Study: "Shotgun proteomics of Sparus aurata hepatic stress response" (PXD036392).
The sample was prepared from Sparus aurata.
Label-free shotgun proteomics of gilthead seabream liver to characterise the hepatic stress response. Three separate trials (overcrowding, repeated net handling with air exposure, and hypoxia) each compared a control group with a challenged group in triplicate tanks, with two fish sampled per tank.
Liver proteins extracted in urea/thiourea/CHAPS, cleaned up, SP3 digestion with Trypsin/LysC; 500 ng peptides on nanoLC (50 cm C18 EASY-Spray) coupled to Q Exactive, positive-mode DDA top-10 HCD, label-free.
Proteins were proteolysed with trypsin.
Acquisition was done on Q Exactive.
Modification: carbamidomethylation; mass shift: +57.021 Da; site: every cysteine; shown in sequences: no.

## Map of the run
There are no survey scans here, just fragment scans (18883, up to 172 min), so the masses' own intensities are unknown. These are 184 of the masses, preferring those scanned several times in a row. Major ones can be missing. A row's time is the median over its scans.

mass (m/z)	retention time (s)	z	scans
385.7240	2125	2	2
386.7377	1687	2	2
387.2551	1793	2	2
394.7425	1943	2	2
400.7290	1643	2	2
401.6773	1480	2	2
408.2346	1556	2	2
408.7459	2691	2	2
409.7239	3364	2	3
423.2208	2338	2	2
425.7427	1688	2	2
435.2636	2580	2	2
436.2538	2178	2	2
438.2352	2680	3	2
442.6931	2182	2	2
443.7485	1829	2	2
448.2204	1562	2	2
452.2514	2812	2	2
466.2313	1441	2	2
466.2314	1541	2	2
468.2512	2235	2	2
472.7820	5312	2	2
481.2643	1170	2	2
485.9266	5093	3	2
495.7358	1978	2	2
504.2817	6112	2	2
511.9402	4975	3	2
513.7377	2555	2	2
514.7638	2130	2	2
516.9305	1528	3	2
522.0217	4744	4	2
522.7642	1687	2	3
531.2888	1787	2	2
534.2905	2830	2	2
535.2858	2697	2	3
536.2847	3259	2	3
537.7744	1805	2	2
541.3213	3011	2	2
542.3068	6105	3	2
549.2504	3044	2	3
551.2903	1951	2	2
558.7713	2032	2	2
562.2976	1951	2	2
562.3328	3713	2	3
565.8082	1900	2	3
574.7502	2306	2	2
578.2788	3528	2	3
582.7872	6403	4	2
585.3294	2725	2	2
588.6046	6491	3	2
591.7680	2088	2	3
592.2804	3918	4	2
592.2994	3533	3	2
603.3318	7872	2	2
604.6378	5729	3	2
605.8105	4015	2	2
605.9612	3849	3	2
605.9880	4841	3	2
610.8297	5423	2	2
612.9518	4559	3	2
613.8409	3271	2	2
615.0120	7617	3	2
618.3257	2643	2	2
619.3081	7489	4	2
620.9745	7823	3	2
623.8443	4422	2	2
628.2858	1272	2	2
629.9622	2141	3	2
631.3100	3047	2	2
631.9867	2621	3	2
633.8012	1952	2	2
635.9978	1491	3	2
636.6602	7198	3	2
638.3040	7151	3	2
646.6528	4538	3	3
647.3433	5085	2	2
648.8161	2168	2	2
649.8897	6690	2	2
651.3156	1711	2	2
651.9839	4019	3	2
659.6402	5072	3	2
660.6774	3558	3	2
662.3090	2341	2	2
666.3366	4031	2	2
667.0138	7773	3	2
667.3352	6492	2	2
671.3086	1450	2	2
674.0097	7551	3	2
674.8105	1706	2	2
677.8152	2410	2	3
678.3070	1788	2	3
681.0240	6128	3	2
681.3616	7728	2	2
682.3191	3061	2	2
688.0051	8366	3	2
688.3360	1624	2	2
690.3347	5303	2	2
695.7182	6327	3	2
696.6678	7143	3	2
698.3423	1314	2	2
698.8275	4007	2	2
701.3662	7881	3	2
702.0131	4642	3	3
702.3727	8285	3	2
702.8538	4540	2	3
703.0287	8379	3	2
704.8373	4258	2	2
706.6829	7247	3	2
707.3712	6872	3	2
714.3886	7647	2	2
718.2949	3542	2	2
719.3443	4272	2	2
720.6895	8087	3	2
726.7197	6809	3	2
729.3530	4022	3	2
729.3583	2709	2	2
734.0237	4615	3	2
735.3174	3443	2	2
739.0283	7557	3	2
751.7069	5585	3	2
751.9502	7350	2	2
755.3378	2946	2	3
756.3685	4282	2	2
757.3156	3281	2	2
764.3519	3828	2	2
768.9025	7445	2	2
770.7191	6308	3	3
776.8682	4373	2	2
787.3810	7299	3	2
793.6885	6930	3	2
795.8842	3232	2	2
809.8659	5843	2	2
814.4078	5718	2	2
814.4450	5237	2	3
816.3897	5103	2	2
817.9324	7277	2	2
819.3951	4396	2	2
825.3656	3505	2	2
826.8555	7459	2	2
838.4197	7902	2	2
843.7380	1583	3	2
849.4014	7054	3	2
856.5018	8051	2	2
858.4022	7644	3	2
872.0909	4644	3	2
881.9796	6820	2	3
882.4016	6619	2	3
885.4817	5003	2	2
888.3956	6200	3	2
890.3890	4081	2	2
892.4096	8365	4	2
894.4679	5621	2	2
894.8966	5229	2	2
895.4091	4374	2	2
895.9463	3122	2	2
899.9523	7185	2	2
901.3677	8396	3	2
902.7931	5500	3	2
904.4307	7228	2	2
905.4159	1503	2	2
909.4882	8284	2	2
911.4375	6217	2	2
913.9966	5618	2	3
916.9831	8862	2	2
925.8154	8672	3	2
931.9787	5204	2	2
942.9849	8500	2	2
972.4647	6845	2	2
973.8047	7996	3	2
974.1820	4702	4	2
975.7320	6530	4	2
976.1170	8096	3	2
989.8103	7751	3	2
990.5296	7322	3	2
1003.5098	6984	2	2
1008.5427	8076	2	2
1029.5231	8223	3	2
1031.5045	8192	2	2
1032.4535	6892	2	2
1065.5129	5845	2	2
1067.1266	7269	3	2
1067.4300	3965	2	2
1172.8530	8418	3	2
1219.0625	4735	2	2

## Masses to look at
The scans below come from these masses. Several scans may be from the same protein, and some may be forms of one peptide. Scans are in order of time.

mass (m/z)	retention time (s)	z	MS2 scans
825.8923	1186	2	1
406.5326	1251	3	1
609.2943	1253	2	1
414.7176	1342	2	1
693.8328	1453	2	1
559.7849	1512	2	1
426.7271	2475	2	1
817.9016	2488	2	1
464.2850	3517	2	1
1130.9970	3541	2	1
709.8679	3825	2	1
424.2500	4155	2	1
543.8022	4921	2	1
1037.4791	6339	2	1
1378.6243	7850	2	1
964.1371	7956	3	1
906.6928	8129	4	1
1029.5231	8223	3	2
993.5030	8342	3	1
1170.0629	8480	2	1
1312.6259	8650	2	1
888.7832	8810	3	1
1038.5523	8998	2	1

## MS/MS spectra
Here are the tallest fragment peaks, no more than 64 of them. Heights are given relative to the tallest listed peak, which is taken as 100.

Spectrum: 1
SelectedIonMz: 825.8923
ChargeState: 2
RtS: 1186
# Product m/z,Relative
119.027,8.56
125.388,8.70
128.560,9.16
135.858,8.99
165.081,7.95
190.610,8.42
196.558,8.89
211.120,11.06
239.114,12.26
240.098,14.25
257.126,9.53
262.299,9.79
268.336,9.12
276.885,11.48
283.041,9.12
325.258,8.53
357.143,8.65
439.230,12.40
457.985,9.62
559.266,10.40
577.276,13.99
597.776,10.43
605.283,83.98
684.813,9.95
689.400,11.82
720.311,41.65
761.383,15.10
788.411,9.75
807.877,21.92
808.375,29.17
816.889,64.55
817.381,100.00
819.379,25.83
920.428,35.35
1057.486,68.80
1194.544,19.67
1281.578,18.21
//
Explained peaks:
| m/z | ion |
|---|---|
| 239.11 | b2-H2O |
| 240.10 | b2-NH3 |
| 257.13 | b2 |
| 439.23 | b4-H2O |
| 577.28 | b5-NH3 |
| 597.78 | y10(2+) |
| 605.28 | y5 |
| 720.31 | y6 |
| 816.89 | p-H2O(2+) |
| 817.38 | p-NH3(2+) |
| 819.38 | y7 |
| 920.43 | y8 |
| 1057.49 | y9 |
| 1194.54 | y10 |
| 1281.58 | y11 |
Candidates, best first:
1. QQLSHHTVN[Deamidated]GCNVR (almost certain, 99%)
Protein: Fumarylacetoacetase (FAH, A0A671THB9)

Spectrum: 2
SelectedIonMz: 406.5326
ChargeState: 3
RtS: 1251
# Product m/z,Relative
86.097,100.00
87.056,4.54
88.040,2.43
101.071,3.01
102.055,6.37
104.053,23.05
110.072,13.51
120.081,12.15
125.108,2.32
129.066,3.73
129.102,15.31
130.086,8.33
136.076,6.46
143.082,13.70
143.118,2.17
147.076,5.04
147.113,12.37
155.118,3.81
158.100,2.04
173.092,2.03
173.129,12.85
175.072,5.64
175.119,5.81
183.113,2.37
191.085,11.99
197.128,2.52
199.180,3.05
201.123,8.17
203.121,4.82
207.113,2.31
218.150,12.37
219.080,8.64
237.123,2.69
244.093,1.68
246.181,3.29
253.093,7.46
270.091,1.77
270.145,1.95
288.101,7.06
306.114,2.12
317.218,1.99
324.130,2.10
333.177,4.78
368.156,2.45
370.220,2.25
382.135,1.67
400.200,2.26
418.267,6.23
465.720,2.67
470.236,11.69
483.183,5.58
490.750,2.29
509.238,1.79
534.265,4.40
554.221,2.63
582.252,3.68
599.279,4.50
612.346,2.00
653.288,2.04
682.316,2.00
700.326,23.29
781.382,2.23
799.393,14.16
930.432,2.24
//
Explained peaks:
| m/z | ion |
|---|---|
| 86.10 | imm. L/I |
| 88.04 | imm. D |
| 102.06 | imm. E |
| 104.05 | imm. M |
| 110.07 | imm. H |
| 129.10 | y1-H2O |
| 130.09 | y1-NH3 |
| 147.08 | internal-SS-CO |
| 147.11 | y1 |
| 173.13 | a2 |
| 175.07 | internal-SS |
| 183.11 | b2-H2O |
| 191.09 | internal-SM-CO |
| 201.12 | b2 |
| 218.15 | y2 |
| 219.08 | internal-SM |
| 253.09 | internal-HD |
| 270.15 | b3-H2O |
| 288.10 | internal-SSM-H2O |
| 306.11 | internal-SSM |
| 324.13 | internal-HDA |
| 333.18 | y3 |
| 368.16 | internal-TEH |
| 382.14 | internal-EHD |
| 400.20 | y7(2+) |
| 465.72 | y8(2+) |
| 470.24 | y4 |
| 483.18 | internal-TEHD |
| 509.24 | y9(2+) |
| 582.25 | y5-NH3 |
| 599.28 | y5 |
| 682.32 | y6-H2O |
| 700.33 | y6 |
| 781.38 | y7-H2O |
| 799.39 | y7 |
| 930.43 | y8 |
Candidates, best first:
1. LSSMVTEHDAK (almost certain, 99%)
Protein: Tyrosine--tRNA ligase (YARS1, A0A671U9T9)

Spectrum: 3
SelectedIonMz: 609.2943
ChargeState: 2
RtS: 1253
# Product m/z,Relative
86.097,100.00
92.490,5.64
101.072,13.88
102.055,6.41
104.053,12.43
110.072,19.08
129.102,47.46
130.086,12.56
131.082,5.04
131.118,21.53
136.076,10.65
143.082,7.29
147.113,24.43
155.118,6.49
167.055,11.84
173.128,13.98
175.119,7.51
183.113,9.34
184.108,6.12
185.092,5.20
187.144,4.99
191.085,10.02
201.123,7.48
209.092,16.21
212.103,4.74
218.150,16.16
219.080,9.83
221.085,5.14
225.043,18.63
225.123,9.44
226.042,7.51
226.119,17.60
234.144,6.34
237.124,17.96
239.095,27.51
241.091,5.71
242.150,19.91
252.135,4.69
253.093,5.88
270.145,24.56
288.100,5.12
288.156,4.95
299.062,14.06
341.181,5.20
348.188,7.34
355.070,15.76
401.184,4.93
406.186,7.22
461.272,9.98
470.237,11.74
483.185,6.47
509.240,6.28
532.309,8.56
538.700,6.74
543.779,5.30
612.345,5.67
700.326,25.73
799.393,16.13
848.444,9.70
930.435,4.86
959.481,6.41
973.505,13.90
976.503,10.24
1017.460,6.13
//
Same neutral mass as scan 2, in a different charge state and at about the same time. The peaks in common include scan 2's b2, y1, y2, y4, y6, y7, y8 and y9(2+).
Explained peaks:
| m/z | ion |
|---|---|
| 86.10 | imm. L/I |
| 102.06 | imm. E |
| 104.05 | imm. M |
| 110.07 | imm. H |
| 129.10 | y1-H2O |
| 130.09 | y1-NH3 |
| 147.11 | y1 |
| 173.13 | a2 |
| 183.11 | b2-H2O |
| 201.12 | b2 |
| 218.15 | y2 |
| 270.15 | b3-H2O |
| 288.16 | b3 |
| 401.18 | b4-H2O |
| 470.24 | y4 |
| 483.19 | internal-TEHD |
| 509.24 | y9(2+) |
| 700.33 | y6 |
| 799.39 | y7 |
| 930.44 | y8 |
| 1017.46 | y9 |
Candidates, best first:
1. LSSMVTEHDAK (almost certain, 99%)
Protein: Tyrosine--tRNA ligase (YARS1, A0A671U9T9)

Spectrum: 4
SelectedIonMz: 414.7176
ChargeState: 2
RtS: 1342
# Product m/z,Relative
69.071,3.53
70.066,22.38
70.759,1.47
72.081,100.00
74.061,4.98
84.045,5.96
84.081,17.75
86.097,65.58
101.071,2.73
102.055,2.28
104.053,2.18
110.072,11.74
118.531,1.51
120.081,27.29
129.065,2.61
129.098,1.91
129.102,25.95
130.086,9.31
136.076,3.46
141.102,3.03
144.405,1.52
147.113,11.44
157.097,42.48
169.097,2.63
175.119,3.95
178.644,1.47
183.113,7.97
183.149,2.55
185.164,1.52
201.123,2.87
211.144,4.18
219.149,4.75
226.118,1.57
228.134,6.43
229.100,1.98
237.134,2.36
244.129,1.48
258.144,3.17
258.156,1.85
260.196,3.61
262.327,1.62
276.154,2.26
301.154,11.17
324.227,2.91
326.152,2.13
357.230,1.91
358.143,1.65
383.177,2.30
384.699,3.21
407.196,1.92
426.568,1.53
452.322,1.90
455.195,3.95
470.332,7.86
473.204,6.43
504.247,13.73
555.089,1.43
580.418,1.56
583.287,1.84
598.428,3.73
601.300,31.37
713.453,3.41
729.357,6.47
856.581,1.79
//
Explained peaks:
| m/z | ion |
|---|---|
| 70.07 | imm. P |
| 72.08 | imm. V |
| 84.05 | imm. E-H2O |
| 84.08 | imm. K-NH3 |
| 101.07 | internal-GA-CO |
| 102.06 | imm. E |
| 104.05 | imm. M |
| 129.07 | internal-GA |
| 129.10 | a2 |
| 130.09 | y1-NH3 |
| 141.10 | internal-AP-CO |
| 147.11 | y1 |
| 157.10 | b2 |
| 169.10 | internal-AP |
| 226.12 | internal-GAP |
| 228.13 | b3 |
| 229.10 | internal-PM |
| 258.14 | y2-H2O |
| 276.15 | y2 |
| 301.15 | y5(2+) |
| 326.15 | internal-PPM |
| 358.14 | internal-PME |
| 407.20 | y3 |
| 455.20 | internal-PPME |
| 504.25 | y4 |
| 583.29 | y5-H2O |
| 601.30 | y5 |
| 729.36 | y7 |
Candidates, best first:
1. VGAPPMEK (almost certain, 99%)
Protein: Trifunctional enzyme subunit beta, mitochondrial (HADHB, A0A671VLM2)

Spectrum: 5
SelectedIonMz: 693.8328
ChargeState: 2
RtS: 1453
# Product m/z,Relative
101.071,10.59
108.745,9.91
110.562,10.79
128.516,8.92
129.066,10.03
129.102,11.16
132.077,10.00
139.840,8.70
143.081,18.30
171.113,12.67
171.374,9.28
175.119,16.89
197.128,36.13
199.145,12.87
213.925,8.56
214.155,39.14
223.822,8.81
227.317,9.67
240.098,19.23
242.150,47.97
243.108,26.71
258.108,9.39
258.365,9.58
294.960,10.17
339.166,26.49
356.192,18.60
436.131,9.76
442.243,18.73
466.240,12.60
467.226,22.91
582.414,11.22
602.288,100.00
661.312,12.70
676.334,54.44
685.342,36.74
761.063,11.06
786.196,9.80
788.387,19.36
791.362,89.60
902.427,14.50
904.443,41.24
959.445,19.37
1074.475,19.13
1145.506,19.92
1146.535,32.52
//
Explained peaks:
| m/z | ion |
|---|---|
| 143.08 | b2 |
| 175.12 | y1 |
| 214.16 | a3 |
| 242.15 | b3 |
| 467.23 | b6-H2O |
| 602.29 | y6 |
| 788.39 | y8 |
| 902.43 | y9 |
| 959.45 | y10 |
| 1074.48 | y11 |
| 1145.51 | y12 |
Candidates, best first:
1. AAVADGNSVPTGGDR (almost certain, 99%)
Protein: Specifically androgen-regulated gene protein-like (LOC115584679, A0A671Y3W9)
Probable second peptide in the scan: QINQLDSQSAQR (2+, m/z 694.35): b3 356.19, y6 676.33, y7 791.36, y8 904.44

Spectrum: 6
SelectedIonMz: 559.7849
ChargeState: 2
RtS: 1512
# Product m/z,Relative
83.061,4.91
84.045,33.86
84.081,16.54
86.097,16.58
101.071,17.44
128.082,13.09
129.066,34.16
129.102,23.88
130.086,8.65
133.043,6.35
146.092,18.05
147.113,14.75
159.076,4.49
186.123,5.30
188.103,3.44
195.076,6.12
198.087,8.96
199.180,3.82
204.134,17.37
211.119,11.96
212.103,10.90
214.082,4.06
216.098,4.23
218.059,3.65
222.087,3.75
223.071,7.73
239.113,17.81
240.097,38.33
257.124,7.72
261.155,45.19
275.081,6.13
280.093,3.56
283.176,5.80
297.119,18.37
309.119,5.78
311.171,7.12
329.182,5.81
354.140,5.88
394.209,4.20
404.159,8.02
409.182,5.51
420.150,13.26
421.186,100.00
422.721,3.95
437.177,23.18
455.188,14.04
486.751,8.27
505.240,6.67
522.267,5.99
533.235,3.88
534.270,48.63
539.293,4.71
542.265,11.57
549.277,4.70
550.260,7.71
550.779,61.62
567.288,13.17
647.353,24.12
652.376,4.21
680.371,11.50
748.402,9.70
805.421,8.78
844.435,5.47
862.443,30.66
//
Explained peaks:
| m/z | ion |
|---|---|
| 84.05 | imm. Q-NH3 |
| 84.08 | imm. K-NH3 |
| 86.10 | imm. L/I |
| 101.07 | a1 |
| 129.10 | y1-H2O |
| 130.09 | y1-NH3 |
| 133.04 | imm. C(cam) |
| 147.11 | y1 |
| 159.08 | internal-GT |
| 186.12 | y2-H2O |
| 198.09 | internal-GGT-H2O |
| 204.13 | y2 |
| 216.10 | internal-GGT |
| 218.06 | internal-CG |
| 239.11 | b2-H2O |
| 240.10 | b2-NH3 |
| 257.12 | b2 |
| 261.16 | y3 |
| 275.08 | internal-CGG |
| 297.12 | b3-NH3 |
| 329.18 | internal-GGTL |
| 354.14 | b4-NH3 |
| 394.21 | y8-H2O(2+) |
| 404.16 | y4-NH3 |
| 421.19 | y4 |
| 422.72 | y9-H2O(2+) |
| 455.19 | b5-NH3 |
| 486.75 | y10-H2O(2+) |
| 534.27 | y5 |
| 550.78 | p-H2O(2+) |
| 567.29 | b6-H2O |
| 647.35 | y6 |
| 680.37 | b7-H2O |
| 748.40 | y7 |
| 805.42 | y8 |
| 844.44 | y9-H2O |
| 862.44 | y9 |
Candidates, best first:
1. QQGGTLICGGK (almost certain, 99%)
Protein: aldehyde dehydrogenase (NAD(+)) (ALDH7A1, A0A671URL5)

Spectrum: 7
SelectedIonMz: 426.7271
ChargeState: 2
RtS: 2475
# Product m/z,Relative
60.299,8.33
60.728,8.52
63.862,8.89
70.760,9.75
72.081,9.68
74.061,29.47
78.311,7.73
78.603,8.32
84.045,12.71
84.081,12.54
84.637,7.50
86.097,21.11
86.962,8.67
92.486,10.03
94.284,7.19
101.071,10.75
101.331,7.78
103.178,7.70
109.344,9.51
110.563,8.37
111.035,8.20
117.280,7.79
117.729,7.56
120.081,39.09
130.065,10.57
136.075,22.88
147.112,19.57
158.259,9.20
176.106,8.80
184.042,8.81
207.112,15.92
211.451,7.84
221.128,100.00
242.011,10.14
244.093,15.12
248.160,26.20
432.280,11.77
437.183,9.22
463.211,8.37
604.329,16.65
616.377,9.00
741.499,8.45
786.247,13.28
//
Explained peaks:
| m/z | ion |
|---|---|
| 74.06 | a1 |
| 84.08 | imm. K-NH3 |
| 86.10 | imm. L/I |
| 120.08 | imm. F |
| 147.11 | y1 |
| 221.13 | a2 |
| 244.09 | internal-GDA |
| 248.16 | y2 |
| 432.28 | y4 |
| 604.33 | y6 |
Candidates, best first:
1. TFGDALTK (highly likely, 95%)
Protein: ATP synthase peripheral stalk subunit OSCP, mitochondrial (ATP5O, A0A0F6MX75)

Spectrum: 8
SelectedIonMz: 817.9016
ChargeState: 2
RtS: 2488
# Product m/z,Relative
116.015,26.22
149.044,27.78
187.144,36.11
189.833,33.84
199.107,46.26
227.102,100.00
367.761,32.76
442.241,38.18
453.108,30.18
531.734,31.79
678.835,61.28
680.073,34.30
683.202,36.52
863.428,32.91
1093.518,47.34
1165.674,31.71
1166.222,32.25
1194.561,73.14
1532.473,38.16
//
Explained peaks:
| m/z | ion |
|---|---|
| 187.14 | a2 |
| 863.43 | y7 |
| 1093.52 | y9 |
| 1194.56 | y10 |
Candidates, best first:
1. ITPETTEVEQNVM[Oxidation]K (about even, 60%)
2. something unlisted (about even, 40%)
Protein: Si:dkey-267n13.1 (zgc:110239, A0A671UJQ7), if the peptide is right

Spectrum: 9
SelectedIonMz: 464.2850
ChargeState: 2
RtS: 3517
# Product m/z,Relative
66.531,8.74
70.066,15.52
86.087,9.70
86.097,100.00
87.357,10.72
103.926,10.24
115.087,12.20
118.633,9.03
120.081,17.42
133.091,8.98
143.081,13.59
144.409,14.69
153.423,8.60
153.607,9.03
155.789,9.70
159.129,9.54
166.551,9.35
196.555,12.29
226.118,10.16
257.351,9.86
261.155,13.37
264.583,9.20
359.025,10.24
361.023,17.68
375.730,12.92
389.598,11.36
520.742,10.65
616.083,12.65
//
Explained peaks:
| m/z | ion |
|---|---|
| 86.10 | imm. L/I |
| 115.09 | a2 |
| 143.08 | b2 |
| 261.16 | y2 |
Candidates, best first:
1. AALQGLLNK (highly likely, 90%)
Protein: Trifunctional enzyme subunit beta, mitochondrial (HADHB, A0A671VLM2)

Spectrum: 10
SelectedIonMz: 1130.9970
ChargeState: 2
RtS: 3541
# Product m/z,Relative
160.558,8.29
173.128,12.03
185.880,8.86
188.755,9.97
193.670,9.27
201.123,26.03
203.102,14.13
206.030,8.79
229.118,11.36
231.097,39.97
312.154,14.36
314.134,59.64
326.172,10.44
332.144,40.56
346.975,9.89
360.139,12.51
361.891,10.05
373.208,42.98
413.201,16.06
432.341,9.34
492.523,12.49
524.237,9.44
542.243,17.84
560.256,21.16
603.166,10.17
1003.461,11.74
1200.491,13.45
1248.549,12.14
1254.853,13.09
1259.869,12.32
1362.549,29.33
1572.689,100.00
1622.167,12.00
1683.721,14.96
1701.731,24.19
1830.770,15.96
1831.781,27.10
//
Explained peaks:
| m/z | ion |
|---|---|
| 173.13 | internal-TV-CO |
| 201.12 | internal-TV |
| 203.10 | a2 |
| 229.12 | internal-VE |
| 231.10 | b2 |
| 314.13 | b3-H2O |
| 326.17 | internal-PID |
| 332.14 | b3 |
| 360.14 | internal-TEE |
| 373.21 | y3 |
| 413.20 | b4-H2O |
| 542.24 | b5-H2O |
| 560.26 | b5 |
| 1003.46 | y9 |
| 1362.55 | y12 |
| 1572.69 | y14 |
| 1683.72 | y15-H2O |
| 1701.73 | y15 |
| 1830.77 | y16 |
| 1831.78 | y16 13C |
Candidates, best first:
1. TETVEEPIDEDAEATEEPEK (highly likely, 90%)
Protein: Endoplasmin (HSP90B1, A0A671XH81)

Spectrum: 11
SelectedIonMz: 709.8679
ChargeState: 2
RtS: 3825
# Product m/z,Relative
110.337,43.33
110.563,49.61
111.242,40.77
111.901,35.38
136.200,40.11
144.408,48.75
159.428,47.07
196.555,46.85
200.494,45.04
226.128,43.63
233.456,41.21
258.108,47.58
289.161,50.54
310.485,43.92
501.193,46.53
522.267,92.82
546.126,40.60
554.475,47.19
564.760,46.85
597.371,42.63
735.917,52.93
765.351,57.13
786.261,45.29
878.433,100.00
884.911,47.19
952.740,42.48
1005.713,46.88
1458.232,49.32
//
Explained peaks:
| m/z | ion |
|---|---|
| 522.27 | y4 |
| 765.35 | y6 |
| 878.43 | y7 |
Candidates, best first:
1. ALQEVLNEPSYR (about even, 45%)
2. AIQEVLNEPSYR (about even, 45%)
The sequence fits with Ile and with Leu.
Protein: Uncharacterized protein (LOC115579687, A0A671VJS5)

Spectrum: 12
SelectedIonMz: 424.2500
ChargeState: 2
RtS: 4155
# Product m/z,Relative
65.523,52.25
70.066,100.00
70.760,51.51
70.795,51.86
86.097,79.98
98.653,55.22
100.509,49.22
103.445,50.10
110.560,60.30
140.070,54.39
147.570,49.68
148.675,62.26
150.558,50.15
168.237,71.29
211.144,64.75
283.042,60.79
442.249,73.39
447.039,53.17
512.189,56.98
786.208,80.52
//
Explained peaks:
| m/z | ion |
|---|---|
| 70.07 | imm. P |
| 86.10 | imm. L/I |
| 211.14 | b2 |
Candidates, best first:
1. LPFTLEK (about even, 60%)
2. something unlisted (about even, 40%)
Protein: exodeoxyribonuclease III (A0A671XI22), if the peptide is right

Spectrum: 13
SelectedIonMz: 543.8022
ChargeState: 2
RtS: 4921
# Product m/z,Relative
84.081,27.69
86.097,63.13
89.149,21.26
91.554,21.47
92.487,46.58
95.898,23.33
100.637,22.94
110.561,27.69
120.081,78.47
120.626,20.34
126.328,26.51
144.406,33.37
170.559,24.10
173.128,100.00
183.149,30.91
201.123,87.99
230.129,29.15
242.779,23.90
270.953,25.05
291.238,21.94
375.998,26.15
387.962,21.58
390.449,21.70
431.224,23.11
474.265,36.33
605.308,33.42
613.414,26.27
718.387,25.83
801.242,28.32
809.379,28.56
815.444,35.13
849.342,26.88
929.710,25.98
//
Explained peaks:
| m/z | ion |
|---|---|
| 86.10 | imm. L/I |
| 173.13 | a2 |
| 201.12 | b2 |
| 474.27 | y4 |
| 605.31 | y5 |
| 718.39 | y6 |
| 815.44 | y7 |
Candidates, best first:
1. SLAPLMAEVR (almost certain, 99%)
Protein: Agmatinase (putative) (AGMAT, A0A671TGI2)

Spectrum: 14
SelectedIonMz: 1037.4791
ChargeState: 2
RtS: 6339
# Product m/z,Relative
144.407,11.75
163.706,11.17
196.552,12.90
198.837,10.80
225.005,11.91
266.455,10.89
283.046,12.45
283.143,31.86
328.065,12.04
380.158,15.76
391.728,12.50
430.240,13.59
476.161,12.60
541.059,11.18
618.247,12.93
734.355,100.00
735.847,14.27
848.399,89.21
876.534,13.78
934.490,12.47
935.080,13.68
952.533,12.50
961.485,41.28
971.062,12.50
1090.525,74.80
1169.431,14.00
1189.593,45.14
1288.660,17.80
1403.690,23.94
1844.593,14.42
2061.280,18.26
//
Explained peaks:
| m/z | ion |
|---|---|
| 283.14 | a2 |
| 380.16 | b3-H2O |
| 734.36 | y6 |
| 848.40 | y7 |
| 961.49 | y8 |
| 1090.53 | y9 |
| 1189.59 | y10 |
| 1288.66 | y11 |
| 1403.69 | y12 |
Candidates, best first:
1. FYSASDDVVELNPSNFNR (highly likely, 90%)
Protein: Protein disulfide-isomerase A6 (PDIA6, A0A671WDS1)

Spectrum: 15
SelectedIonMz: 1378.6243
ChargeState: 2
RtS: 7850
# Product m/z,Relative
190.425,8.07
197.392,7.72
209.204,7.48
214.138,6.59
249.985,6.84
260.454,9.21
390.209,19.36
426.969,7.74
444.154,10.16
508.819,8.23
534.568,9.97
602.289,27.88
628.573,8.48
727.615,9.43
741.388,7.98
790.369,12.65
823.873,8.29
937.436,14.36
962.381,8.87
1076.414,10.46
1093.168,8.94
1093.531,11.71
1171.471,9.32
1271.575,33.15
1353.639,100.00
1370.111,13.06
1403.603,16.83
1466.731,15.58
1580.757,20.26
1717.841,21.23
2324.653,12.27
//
Explained peaks:
| m/z | ion |
|---|---|
| 390.21 | y3 |
| 444.15 | internal-DPAC |
| 602.29 | y5 |
| 790.37 | y7 |
| 937.44 | y8 |
| 1093.53 | y10 |
| 1271.58 | y22(2+) |
| 1353.64 | y12 |
| 1370.11 | p-NH3(2+) |
| 1403.60 | b12 |
| 1466.73 | y13 |
| 1580.76 | y14 |
| 1717.84 | y15 |
Candidates, best first:
1. VDPACDFSFHNLPYGVFSTPDNTR (highly likely, 90%)
Protein: Fumarylacetoacetase (FAH, A0A671THB9)

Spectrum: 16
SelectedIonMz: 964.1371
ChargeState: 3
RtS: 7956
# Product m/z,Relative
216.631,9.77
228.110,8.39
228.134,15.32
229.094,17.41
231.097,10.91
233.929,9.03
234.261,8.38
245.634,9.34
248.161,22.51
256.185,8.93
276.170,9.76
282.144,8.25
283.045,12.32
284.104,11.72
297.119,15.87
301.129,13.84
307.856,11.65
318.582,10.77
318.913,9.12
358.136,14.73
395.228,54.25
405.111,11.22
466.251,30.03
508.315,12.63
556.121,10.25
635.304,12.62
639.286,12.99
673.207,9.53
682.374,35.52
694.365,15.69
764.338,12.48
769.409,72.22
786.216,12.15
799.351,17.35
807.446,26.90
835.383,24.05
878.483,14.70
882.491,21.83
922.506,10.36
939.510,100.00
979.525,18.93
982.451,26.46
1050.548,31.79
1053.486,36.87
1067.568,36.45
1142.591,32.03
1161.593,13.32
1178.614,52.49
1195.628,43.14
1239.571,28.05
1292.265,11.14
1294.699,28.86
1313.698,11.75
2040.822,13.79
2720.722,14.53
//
Explained peaks:
| m/z | ion |
|---|---|
| 228.13 | internal-VQ |
| 229.09 | internal-NN |
| 231.10 | internal-TE |
| 248.16 | y2 |
| 276.17 | b2 |
| 301.13 | internal-WN |
| 358.14 | internal-NNE |
| 395.23 | y3 |
| 508.32 | y4 |
| 635.30 | b5 |
| 682.37 | y6 |
| 764.34 | b6 |
| 769.41 | y7 |
| 835.38 | b7 |
| 882.49 | y8 |
| 939.51 | y9 |
| 982.45 | b8 |
| 1050.55 | y10-NH3 |
| 1053.49 | b9 |
| 1067.57 | y10 |
| 1178.61 | y11-NH3 |
| 1195.63 | y11 |
| 1239.57 | b10 |
| 1294.70 | y12 |
Candidates, best first:
1. FKTEEEAFAWNNEVQQGLSSSIFTK (almost certain, 99%)
Protein: aldehyde dehydrogenase (NAD(+)) (ALDH7A1, A0A671URL5)

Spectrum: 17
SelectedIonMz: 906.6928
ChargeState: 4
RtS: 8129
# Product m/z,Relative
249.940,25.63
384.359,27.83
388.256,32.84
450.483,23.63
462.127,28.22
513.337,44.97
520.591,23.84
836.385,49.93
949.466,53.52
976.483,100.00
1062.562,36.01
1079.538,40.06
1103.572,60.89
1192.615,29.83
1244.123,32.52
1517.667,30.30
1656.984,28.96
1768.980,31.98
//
Explained peaks:
| m/z | ion |
|---|---|
| 513.34 | y5 |
| 836.39 | b6 |
| 949.47 | b7 |
| 1062.56 | b8 |
| 1103.57 | y10 |
Candidates, best first:
1. QRFPCFLLTEGEESNEHIYGLPSNEYPGLVK (about even, 60%)
2. something unlisted (about even, 40%)
Protein: Peroxisomal sarcosine oxidase (PIPOX, A0A671X410), if the peptide is right

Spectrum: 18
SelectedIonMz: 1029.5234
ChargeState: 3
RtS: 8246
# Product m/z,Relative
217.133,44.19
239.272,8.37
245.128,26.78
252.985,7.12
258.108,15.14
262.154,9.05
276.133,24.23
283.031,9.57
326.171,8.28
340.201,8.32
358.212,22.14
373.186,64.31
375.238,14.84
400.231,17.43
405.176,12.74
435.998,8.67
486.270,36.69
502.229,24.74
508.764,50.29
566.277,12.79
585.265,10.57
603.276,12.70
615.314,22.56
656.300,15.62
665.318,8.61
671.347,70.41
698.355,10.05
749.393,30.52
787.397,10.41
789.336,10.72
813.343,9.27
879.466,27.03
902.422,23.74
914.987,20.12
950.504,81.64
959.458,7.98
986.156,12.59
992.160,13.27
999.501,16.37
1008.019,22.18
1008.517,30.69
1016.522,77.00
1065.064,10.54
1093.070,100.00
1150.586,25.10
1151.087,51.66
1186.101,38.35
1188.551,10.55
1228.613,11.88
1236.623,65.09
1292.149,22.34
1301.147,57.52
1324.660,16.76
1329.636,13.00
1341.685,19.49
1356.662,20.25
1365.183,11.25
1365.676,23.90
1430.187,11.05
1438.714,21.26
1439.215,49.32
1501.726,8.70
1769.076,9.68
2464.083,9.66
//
Explained peaks:
| m/z | ion |
|---|---|
| 217.13 | internal-PF-CO |
| 245.13 | internal-PF |
| 258.11 | internal-QE |
| 276.13 | internal-FQ |
| 326.17 | internal-PID |
| 340.20 | b3-H2O |
| 358.21 | b3 |
| 373.19 | internal-PFQ |
| 400.23 | y4 |
| 405.18 | internal-FQE |
| 486.27 | b4 |
| 502.23 | internal-PFQE |
| 508.76 | y10(2+) |
| 566.28 | y11(2+) |
| 603.28 | internal-PFQET |
| 615.31 | b5 |
| 671.35 | y13(2+) |
| 698.36 | b6-H2O |
| 749.39 | y15(2+) |
| 787.40 | b7 |
| 879.47 | y17(2+) |
| 902.42 | b8 |
| 914.99 | y18(2+) |
| 950.50 | y19(2+) |
| 999.50 | y10-NH3 |
| 1008.02 | y20(2+) |
| 1008.52 | y20(2+) 13C |
| 1016.52 | y10 |
| 1093.07 | y22(2+) |
| 1150.59 | y23(2+) |
| 1151.09 | y23(2+) 13C |
| 1186.10 | y24(2+) |
| 1236.62 | y25(2+) |
| 1292.15 | y26-H2O(2+) |
| 1301.15 | y26(2+) |
| 1324.66 | y13-NH3 |
| 1329.64 | b13 |
| 1341.69 | y13 |
| 1356.66 | y27-NH3(2+) |
| 1365.18 | y27(2+) |
| 1365.68 | y27(2+) 13C |
| 1430.19 | y28-NH3(2+) |
| 1438.71 | y28(2+) |
| 1439.22 | y28(2+) 13C |
Candidates, best first:
1. LPFQETADGLDAAFIGVPIDTGTSNRPGAR (almost certain, 98%)
Protein: Agmatinase (putative) (AGMAT, A0A671TGI2)

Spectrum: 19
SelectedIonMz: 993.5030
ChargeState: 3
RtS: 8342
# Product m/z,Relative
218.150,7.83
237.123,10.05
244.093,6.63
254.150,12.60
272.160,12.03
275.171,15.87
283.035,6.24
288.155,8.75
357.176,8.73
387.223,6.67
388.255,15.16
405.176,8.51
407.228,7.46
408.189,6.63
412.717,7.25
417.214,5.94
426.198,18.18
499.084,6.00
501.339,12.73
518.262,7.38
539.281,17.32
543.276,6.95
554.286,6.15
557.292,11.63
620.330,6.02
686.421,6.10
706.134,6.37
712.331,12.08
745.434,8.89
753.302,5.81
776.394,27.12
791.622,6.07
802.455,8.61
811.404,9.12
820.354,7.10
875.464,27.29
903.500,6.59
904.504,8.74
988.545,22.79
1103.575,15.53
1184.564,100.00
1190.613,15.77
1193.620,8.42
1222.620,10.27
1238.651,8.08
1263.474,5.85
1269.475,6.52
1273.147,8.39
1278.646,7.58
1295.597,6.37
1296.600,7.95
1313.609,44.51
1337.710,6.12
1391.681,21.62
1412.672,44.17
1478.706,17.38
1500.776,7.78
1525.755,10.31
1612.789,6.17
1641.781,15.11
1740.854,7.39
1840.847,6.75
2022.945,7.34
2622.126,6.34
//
Explained peaks:
| m/z | ion |
|---|---|
| 218.15 | y2 |
| 254.15 | b3-H2O |
| 272.16 | b3 |
| 275.17 | y3 |
| 388.26 | y4 |
| 417.21 | b4-H2O |
| 501.34 | y5 |
| 518.26 | b5-H2O |
| 554.29 | b11-H2O(2+) |
| 776.39 | y7 |
| 875.46 | y8 |
| 988.55 | y9 |
| 1103.58 | y10 |
| 1190.61 | y11 |
| 1238.65 | b12 |
| 1337.71 | b13 |
| 1391.68 | y14 |
| 1478.71 | y15 |
| 1500.78 | b14 |
| 1641.78 | y16 |
| 1740.85 | y17 |
Candidates, best first:
1. IGTYTGPLQHGIVYSGGSSDIVCDLLGAK (almost certain, 99%)
Protein: 5'-nucleotidase, cytosolic IIb (nt5c2b, A0A671U8F5)
Probable second peptide in the scan: SISSSLVEPEFVMTDFAK (2+, m/z 993.99): b3 288.16, y6 712.33, y7 811.40, y10 1184.56, y11 1313.61, y12 1412.67, y13 1525.76, y14 1612.79

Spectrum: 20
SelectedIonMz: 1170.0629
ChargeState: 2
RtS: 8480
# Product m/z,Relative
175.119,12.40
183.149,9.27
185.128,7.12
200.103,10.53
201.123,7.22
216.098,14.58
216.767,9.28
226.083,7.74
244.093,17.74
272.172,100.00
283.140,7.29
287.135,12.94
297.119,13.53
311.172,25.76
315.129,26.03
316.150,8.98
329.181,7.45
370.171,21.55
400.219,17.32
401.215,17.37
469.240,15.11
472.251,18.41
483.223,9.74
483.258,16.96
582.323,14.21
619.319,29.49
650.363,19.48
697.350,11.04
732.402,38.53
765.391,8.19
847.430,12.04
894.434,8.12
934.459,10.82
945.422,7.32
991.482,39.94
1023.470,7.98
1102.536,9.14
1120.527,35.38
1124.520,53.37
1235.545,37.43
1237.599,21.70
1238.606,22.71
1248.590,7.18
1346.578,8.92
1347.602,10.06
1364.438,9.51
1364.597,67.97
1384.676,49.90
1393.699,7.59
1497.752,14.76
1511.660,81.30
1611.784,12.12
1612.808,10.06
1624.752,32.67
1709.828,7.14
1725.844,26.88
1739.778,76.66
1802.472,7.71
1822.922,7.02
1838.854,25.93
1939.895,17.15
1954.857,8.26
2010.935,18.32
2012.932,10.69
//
Explained peaks:
| m/z | ion |
|---|---|
| 175.12 | y1 |
| 200.10 | internal-QA |
| 201.12 | b2 |
| 216.10 | internal-SQ |
| 272.17 | y2 |
| 287.14 | internal-SQA |
| 311.17 | b3-H2O |
| 316.15 | internal-TVD |
| 329.18 | b3 |
| 400.22 | b4 |
| 401.22 | y3 |
| 472.25 | y4 |
| 483.26 | b5-H2O |
| 582.32 | b6-H2O |
| 619.32 | y5 |
| 697.35 | b7-H2O |
| 732.40 | y6 |
| 847.43 | y7 |
| 934.46 | y8 |
| 991.48 | y9 |
| 1120.53 | y10 |
| 1235.55 | y11 |
| 1346.58 | y12-H2O |
| 1364.60 | y12 |
| 1511.66 | y13 |
| 1624.75 | y14 |
| 1739.78 | y15 |
| 1838.85 | y16 |
| 1939.90 | y17 |
| 2010.94 | y18 |
Candidates, best first:
1. LSQATVDLFEDEGSDLFAEPR (highly likely, 90%)
Protein: Sorting nexin-1 (SNX1, A0A671VPE9)

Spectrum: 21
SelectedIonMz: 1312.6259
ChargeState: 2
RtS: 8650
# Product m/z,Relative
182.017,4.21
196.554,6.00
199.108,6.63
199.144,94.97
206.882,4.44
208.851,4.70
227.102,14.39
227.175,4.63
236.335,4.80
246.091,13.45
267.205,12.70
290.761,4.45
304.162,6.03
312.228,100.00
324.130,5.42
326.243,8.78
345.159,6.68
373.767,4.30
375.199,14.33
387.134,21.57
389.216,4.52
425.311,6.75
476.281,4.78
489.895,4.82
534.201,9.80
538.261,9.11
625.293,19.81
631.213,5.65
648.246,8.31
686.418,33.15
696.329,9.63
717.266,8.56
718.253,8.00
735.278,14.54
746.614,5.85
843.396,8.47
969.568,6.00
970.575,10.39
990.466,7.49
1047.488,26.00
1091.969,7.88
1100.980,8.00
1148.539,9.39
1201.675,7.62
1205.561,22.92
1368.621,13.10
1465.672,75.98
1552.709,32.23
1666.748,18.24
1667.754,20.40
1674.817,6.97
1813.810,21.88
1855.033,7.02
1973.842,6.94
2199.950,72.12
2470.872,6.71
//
Explained peaks:
| m/z | ion |
|---|---|
| 199.11 | internal-PE-CO |
| 199.14 | b2 |
| 227.10 | internal-PE |
| 227.18 | internal-LL |
| 304.16 | y2 |
| 312.23 | b3 |
| 326.24 | internal-VLL |
| 375.20 | y3 |
| 387.13 | internal-PEC |
| 425.31 | b4 |
| 534.20 | internal-PECF |
| 538.26 | y4 |
| 625.29 | y5 |
| 648.25 | internal-PECFN |
| 696.33 | y6 |
| 735.28 | internal-PECFNS |
| 843.40 | y7 |
| 990.47 | y8 |
| 1047.49 | y9 |
| 1091.97 | y19-NH3(2+) |
| 1148.54 | y10 |
| 1205.56 | y11 |
| 1368.62 | y12 |
| 1465.67 | y13 |
| 1552.71 | y14 |
| 1666.75 | y15 |
| 1667.75 | y15 13C |
| 1813.81 | y16 |
| 1973.84 | y17 |
| 2199.95 | y19 |
Candidates, best first:
1. VVLLPECFNSPYGTGFFASYAER (almost certain, 99%)
Protein: omega-amidase (NIT2, A0A671VY50)

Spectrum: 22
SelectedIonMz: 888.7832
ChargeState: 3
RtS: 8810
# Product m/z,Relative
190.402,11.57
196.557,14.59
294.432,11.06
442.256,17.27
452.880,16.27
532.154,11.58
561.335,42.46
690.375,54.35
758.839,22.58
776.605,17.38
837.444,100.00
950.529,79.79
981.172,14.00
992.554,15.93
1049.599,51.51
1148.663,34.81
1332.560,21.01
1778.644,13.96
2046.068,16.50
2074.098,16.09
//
Explained peaks:
| m/z | ion |
|---|---|
| 561.34 | y5 |
| 690.38 | y6 |
| 758.84 | b15(2+) |
| 837.44 | y7 |
| 950.53 | y8 |
| 1049.60 | y9 |
| 1148.66 | y10 |
| 1332.56 | b13 |
Candidates, best first:
1. KVGDDAEDQTASDLAVVLFETATLR (highly likely, 90%)
Protein: Endoplasmin (HSP90B1, A0A671XH81)

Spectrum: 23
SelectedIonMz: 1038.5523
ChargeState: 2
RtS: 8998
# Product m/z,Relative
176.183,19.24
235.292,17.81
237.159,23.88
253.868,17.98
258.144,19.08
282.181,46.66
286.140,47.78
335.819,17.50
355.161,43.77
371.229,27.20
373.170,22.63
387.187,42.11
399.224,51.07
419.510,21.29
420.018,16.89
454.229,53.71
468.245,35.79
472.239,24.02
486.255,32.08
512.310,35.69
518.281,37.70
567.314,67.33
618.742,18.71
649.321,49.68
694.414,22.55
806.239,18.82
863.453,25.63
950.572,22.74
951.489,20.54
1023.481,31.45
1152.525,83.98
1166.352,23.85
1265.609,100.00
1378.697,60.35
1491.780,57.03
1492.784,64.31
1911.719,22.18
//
Explained peaks:
| m/z | ion |
|---|---|
| 258.14 | y2-H2O |
| 282.18 | b3-H2O |
| 286.14 | internal-VAD |
| 371.23 | b4 |
| 373.17 | internal-SVAD |
| 387.19 | y3-H2O |
| 399.22 | internal-ADVL |
| 468.25 | b5-H2O |
| 486.26 | b5 |
| 518.28 | y4 |
| 567.31 | b6-H2O |
| 649.32 | y5 |
| 863.45 | y7 |
| 1023.48 | y8 |
| 1152.53 | y9 |
| 1265.61 | y10 |
| 1378.70 | y11 |
| 1491.78 | y12 |
| 1492.78 | y12 13C |
Candidates, best first:
1. LSVADVLLLECTLMLEEK (almost certain, 99%)
Protein: Glutathione S-transferase (GST3, M9P0A9)

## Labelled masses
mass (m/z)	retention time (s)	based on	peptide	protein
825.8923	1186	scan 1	QQLSHHTVN[Deamidated]GCNVR	FAH
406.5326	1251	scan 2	LSSMVTEHDAK	YARS1
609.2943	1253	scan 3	LSSMVTEHDAK	YARS1
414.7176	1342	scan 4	VGAPPMEK	HADHB
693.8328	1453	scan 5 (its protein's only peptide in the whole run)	AAVADGNSVPTGGDR	Specifically androgen-regulated gene protein-like (A0A671Y3W9) (rests on one peptide)
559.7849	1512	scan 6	QQGGTLICGGK	ALDH7A1
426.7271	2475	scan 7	TFGDALTK	ATP5O
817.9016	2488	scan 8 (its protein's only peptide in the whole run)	ITPETTEVEQNVM[Oxidation]K (uncertain)	Si:dkey-267n13.1 (A0A671UJQ7), if the peptide is right (rests on one peptide)
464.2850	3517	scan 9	AALQGLLNK	HADHB
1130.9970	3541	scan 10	TETVEEPIDEDAEATEEPEK	HSP90B1
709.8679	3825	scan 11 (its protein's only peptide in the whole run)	ALQEVLNEPSYR (I or L uncertain)	Uncharacterized protein (A0A671VJS5) (rests on one peptide)
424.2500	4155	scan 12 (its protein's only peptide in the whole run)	LPFTLEK (uncertain)	exodeoxyribonuclease III (A0A671XI22), if the peptide is right (rests on one peptide)
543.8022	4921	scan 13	SLAPLMAEVR	AGMAT
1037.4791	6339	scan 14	FYSASDDVVELNPSNFNR	PDIA6
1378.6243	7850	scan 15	VDPACDFSFHNLPYGVFSTPDNTR	FAH
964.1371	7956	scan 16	FKTEEEAFAWNNEVQQGLSSSIFTK	ALDH7A1
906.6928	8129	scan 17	QRFPCFLLTEGEESNEHIYGLPSNEYPGLVK (uncertain)	PIPOX, if the peptide is right
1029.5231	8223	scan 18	LPFQETADGLDAAFIGVPIDTGTSNRPGAR	AGMAT
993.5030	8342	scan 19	IGTYTGPLQHGIVYSGGSSDIVCDLLGAK	nt5c2b
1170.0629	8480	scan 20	LSQATVDLFEDEGSDLFAEPR	SNX1
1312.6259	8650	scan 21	VVLLPECFNSPYGTGFFASYAER	NIT2
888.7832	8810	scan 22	KVGDDAEDQTASDLAVVLFETATLR	HSP90B1
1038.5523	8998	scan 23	LSVADVLLLECTLMLEEK	GST3

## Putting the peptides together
- Scans 1 and 15: 2 peptides of Fumarylacetoacetase (FAH, A0A671THB9). These scans cover residues 6-29 and 328-341 of its 418 residues.
- Scans 4 and 9: 2 peptides of Trifunctional enzyme subunit beta, mitochondrial (HADHB, A0A671VLM2). These scans cover residues 81-89 and 418-425 of its 483 residues.
- Scans 6 and 16: 2 peptides of aldehyde dehydrogenase (NAD(+)) (ALDH7A1, A0A671URL5). These scans cover residues 318-328 and 366-390 of its 467 residues.
- Scans 10 and 22: 2 peptides of Endoplasmin (HSP90B1, A0A671XH81). These scans cover residues 286-305 and 705-729 of its 840 residues.
- Scans 13 and 18: 2 peptides of Agmatinase (putative) (AGMAT, A0A671TGI2). These scans cover residues 68-97 and 260-269 of its 358 residues.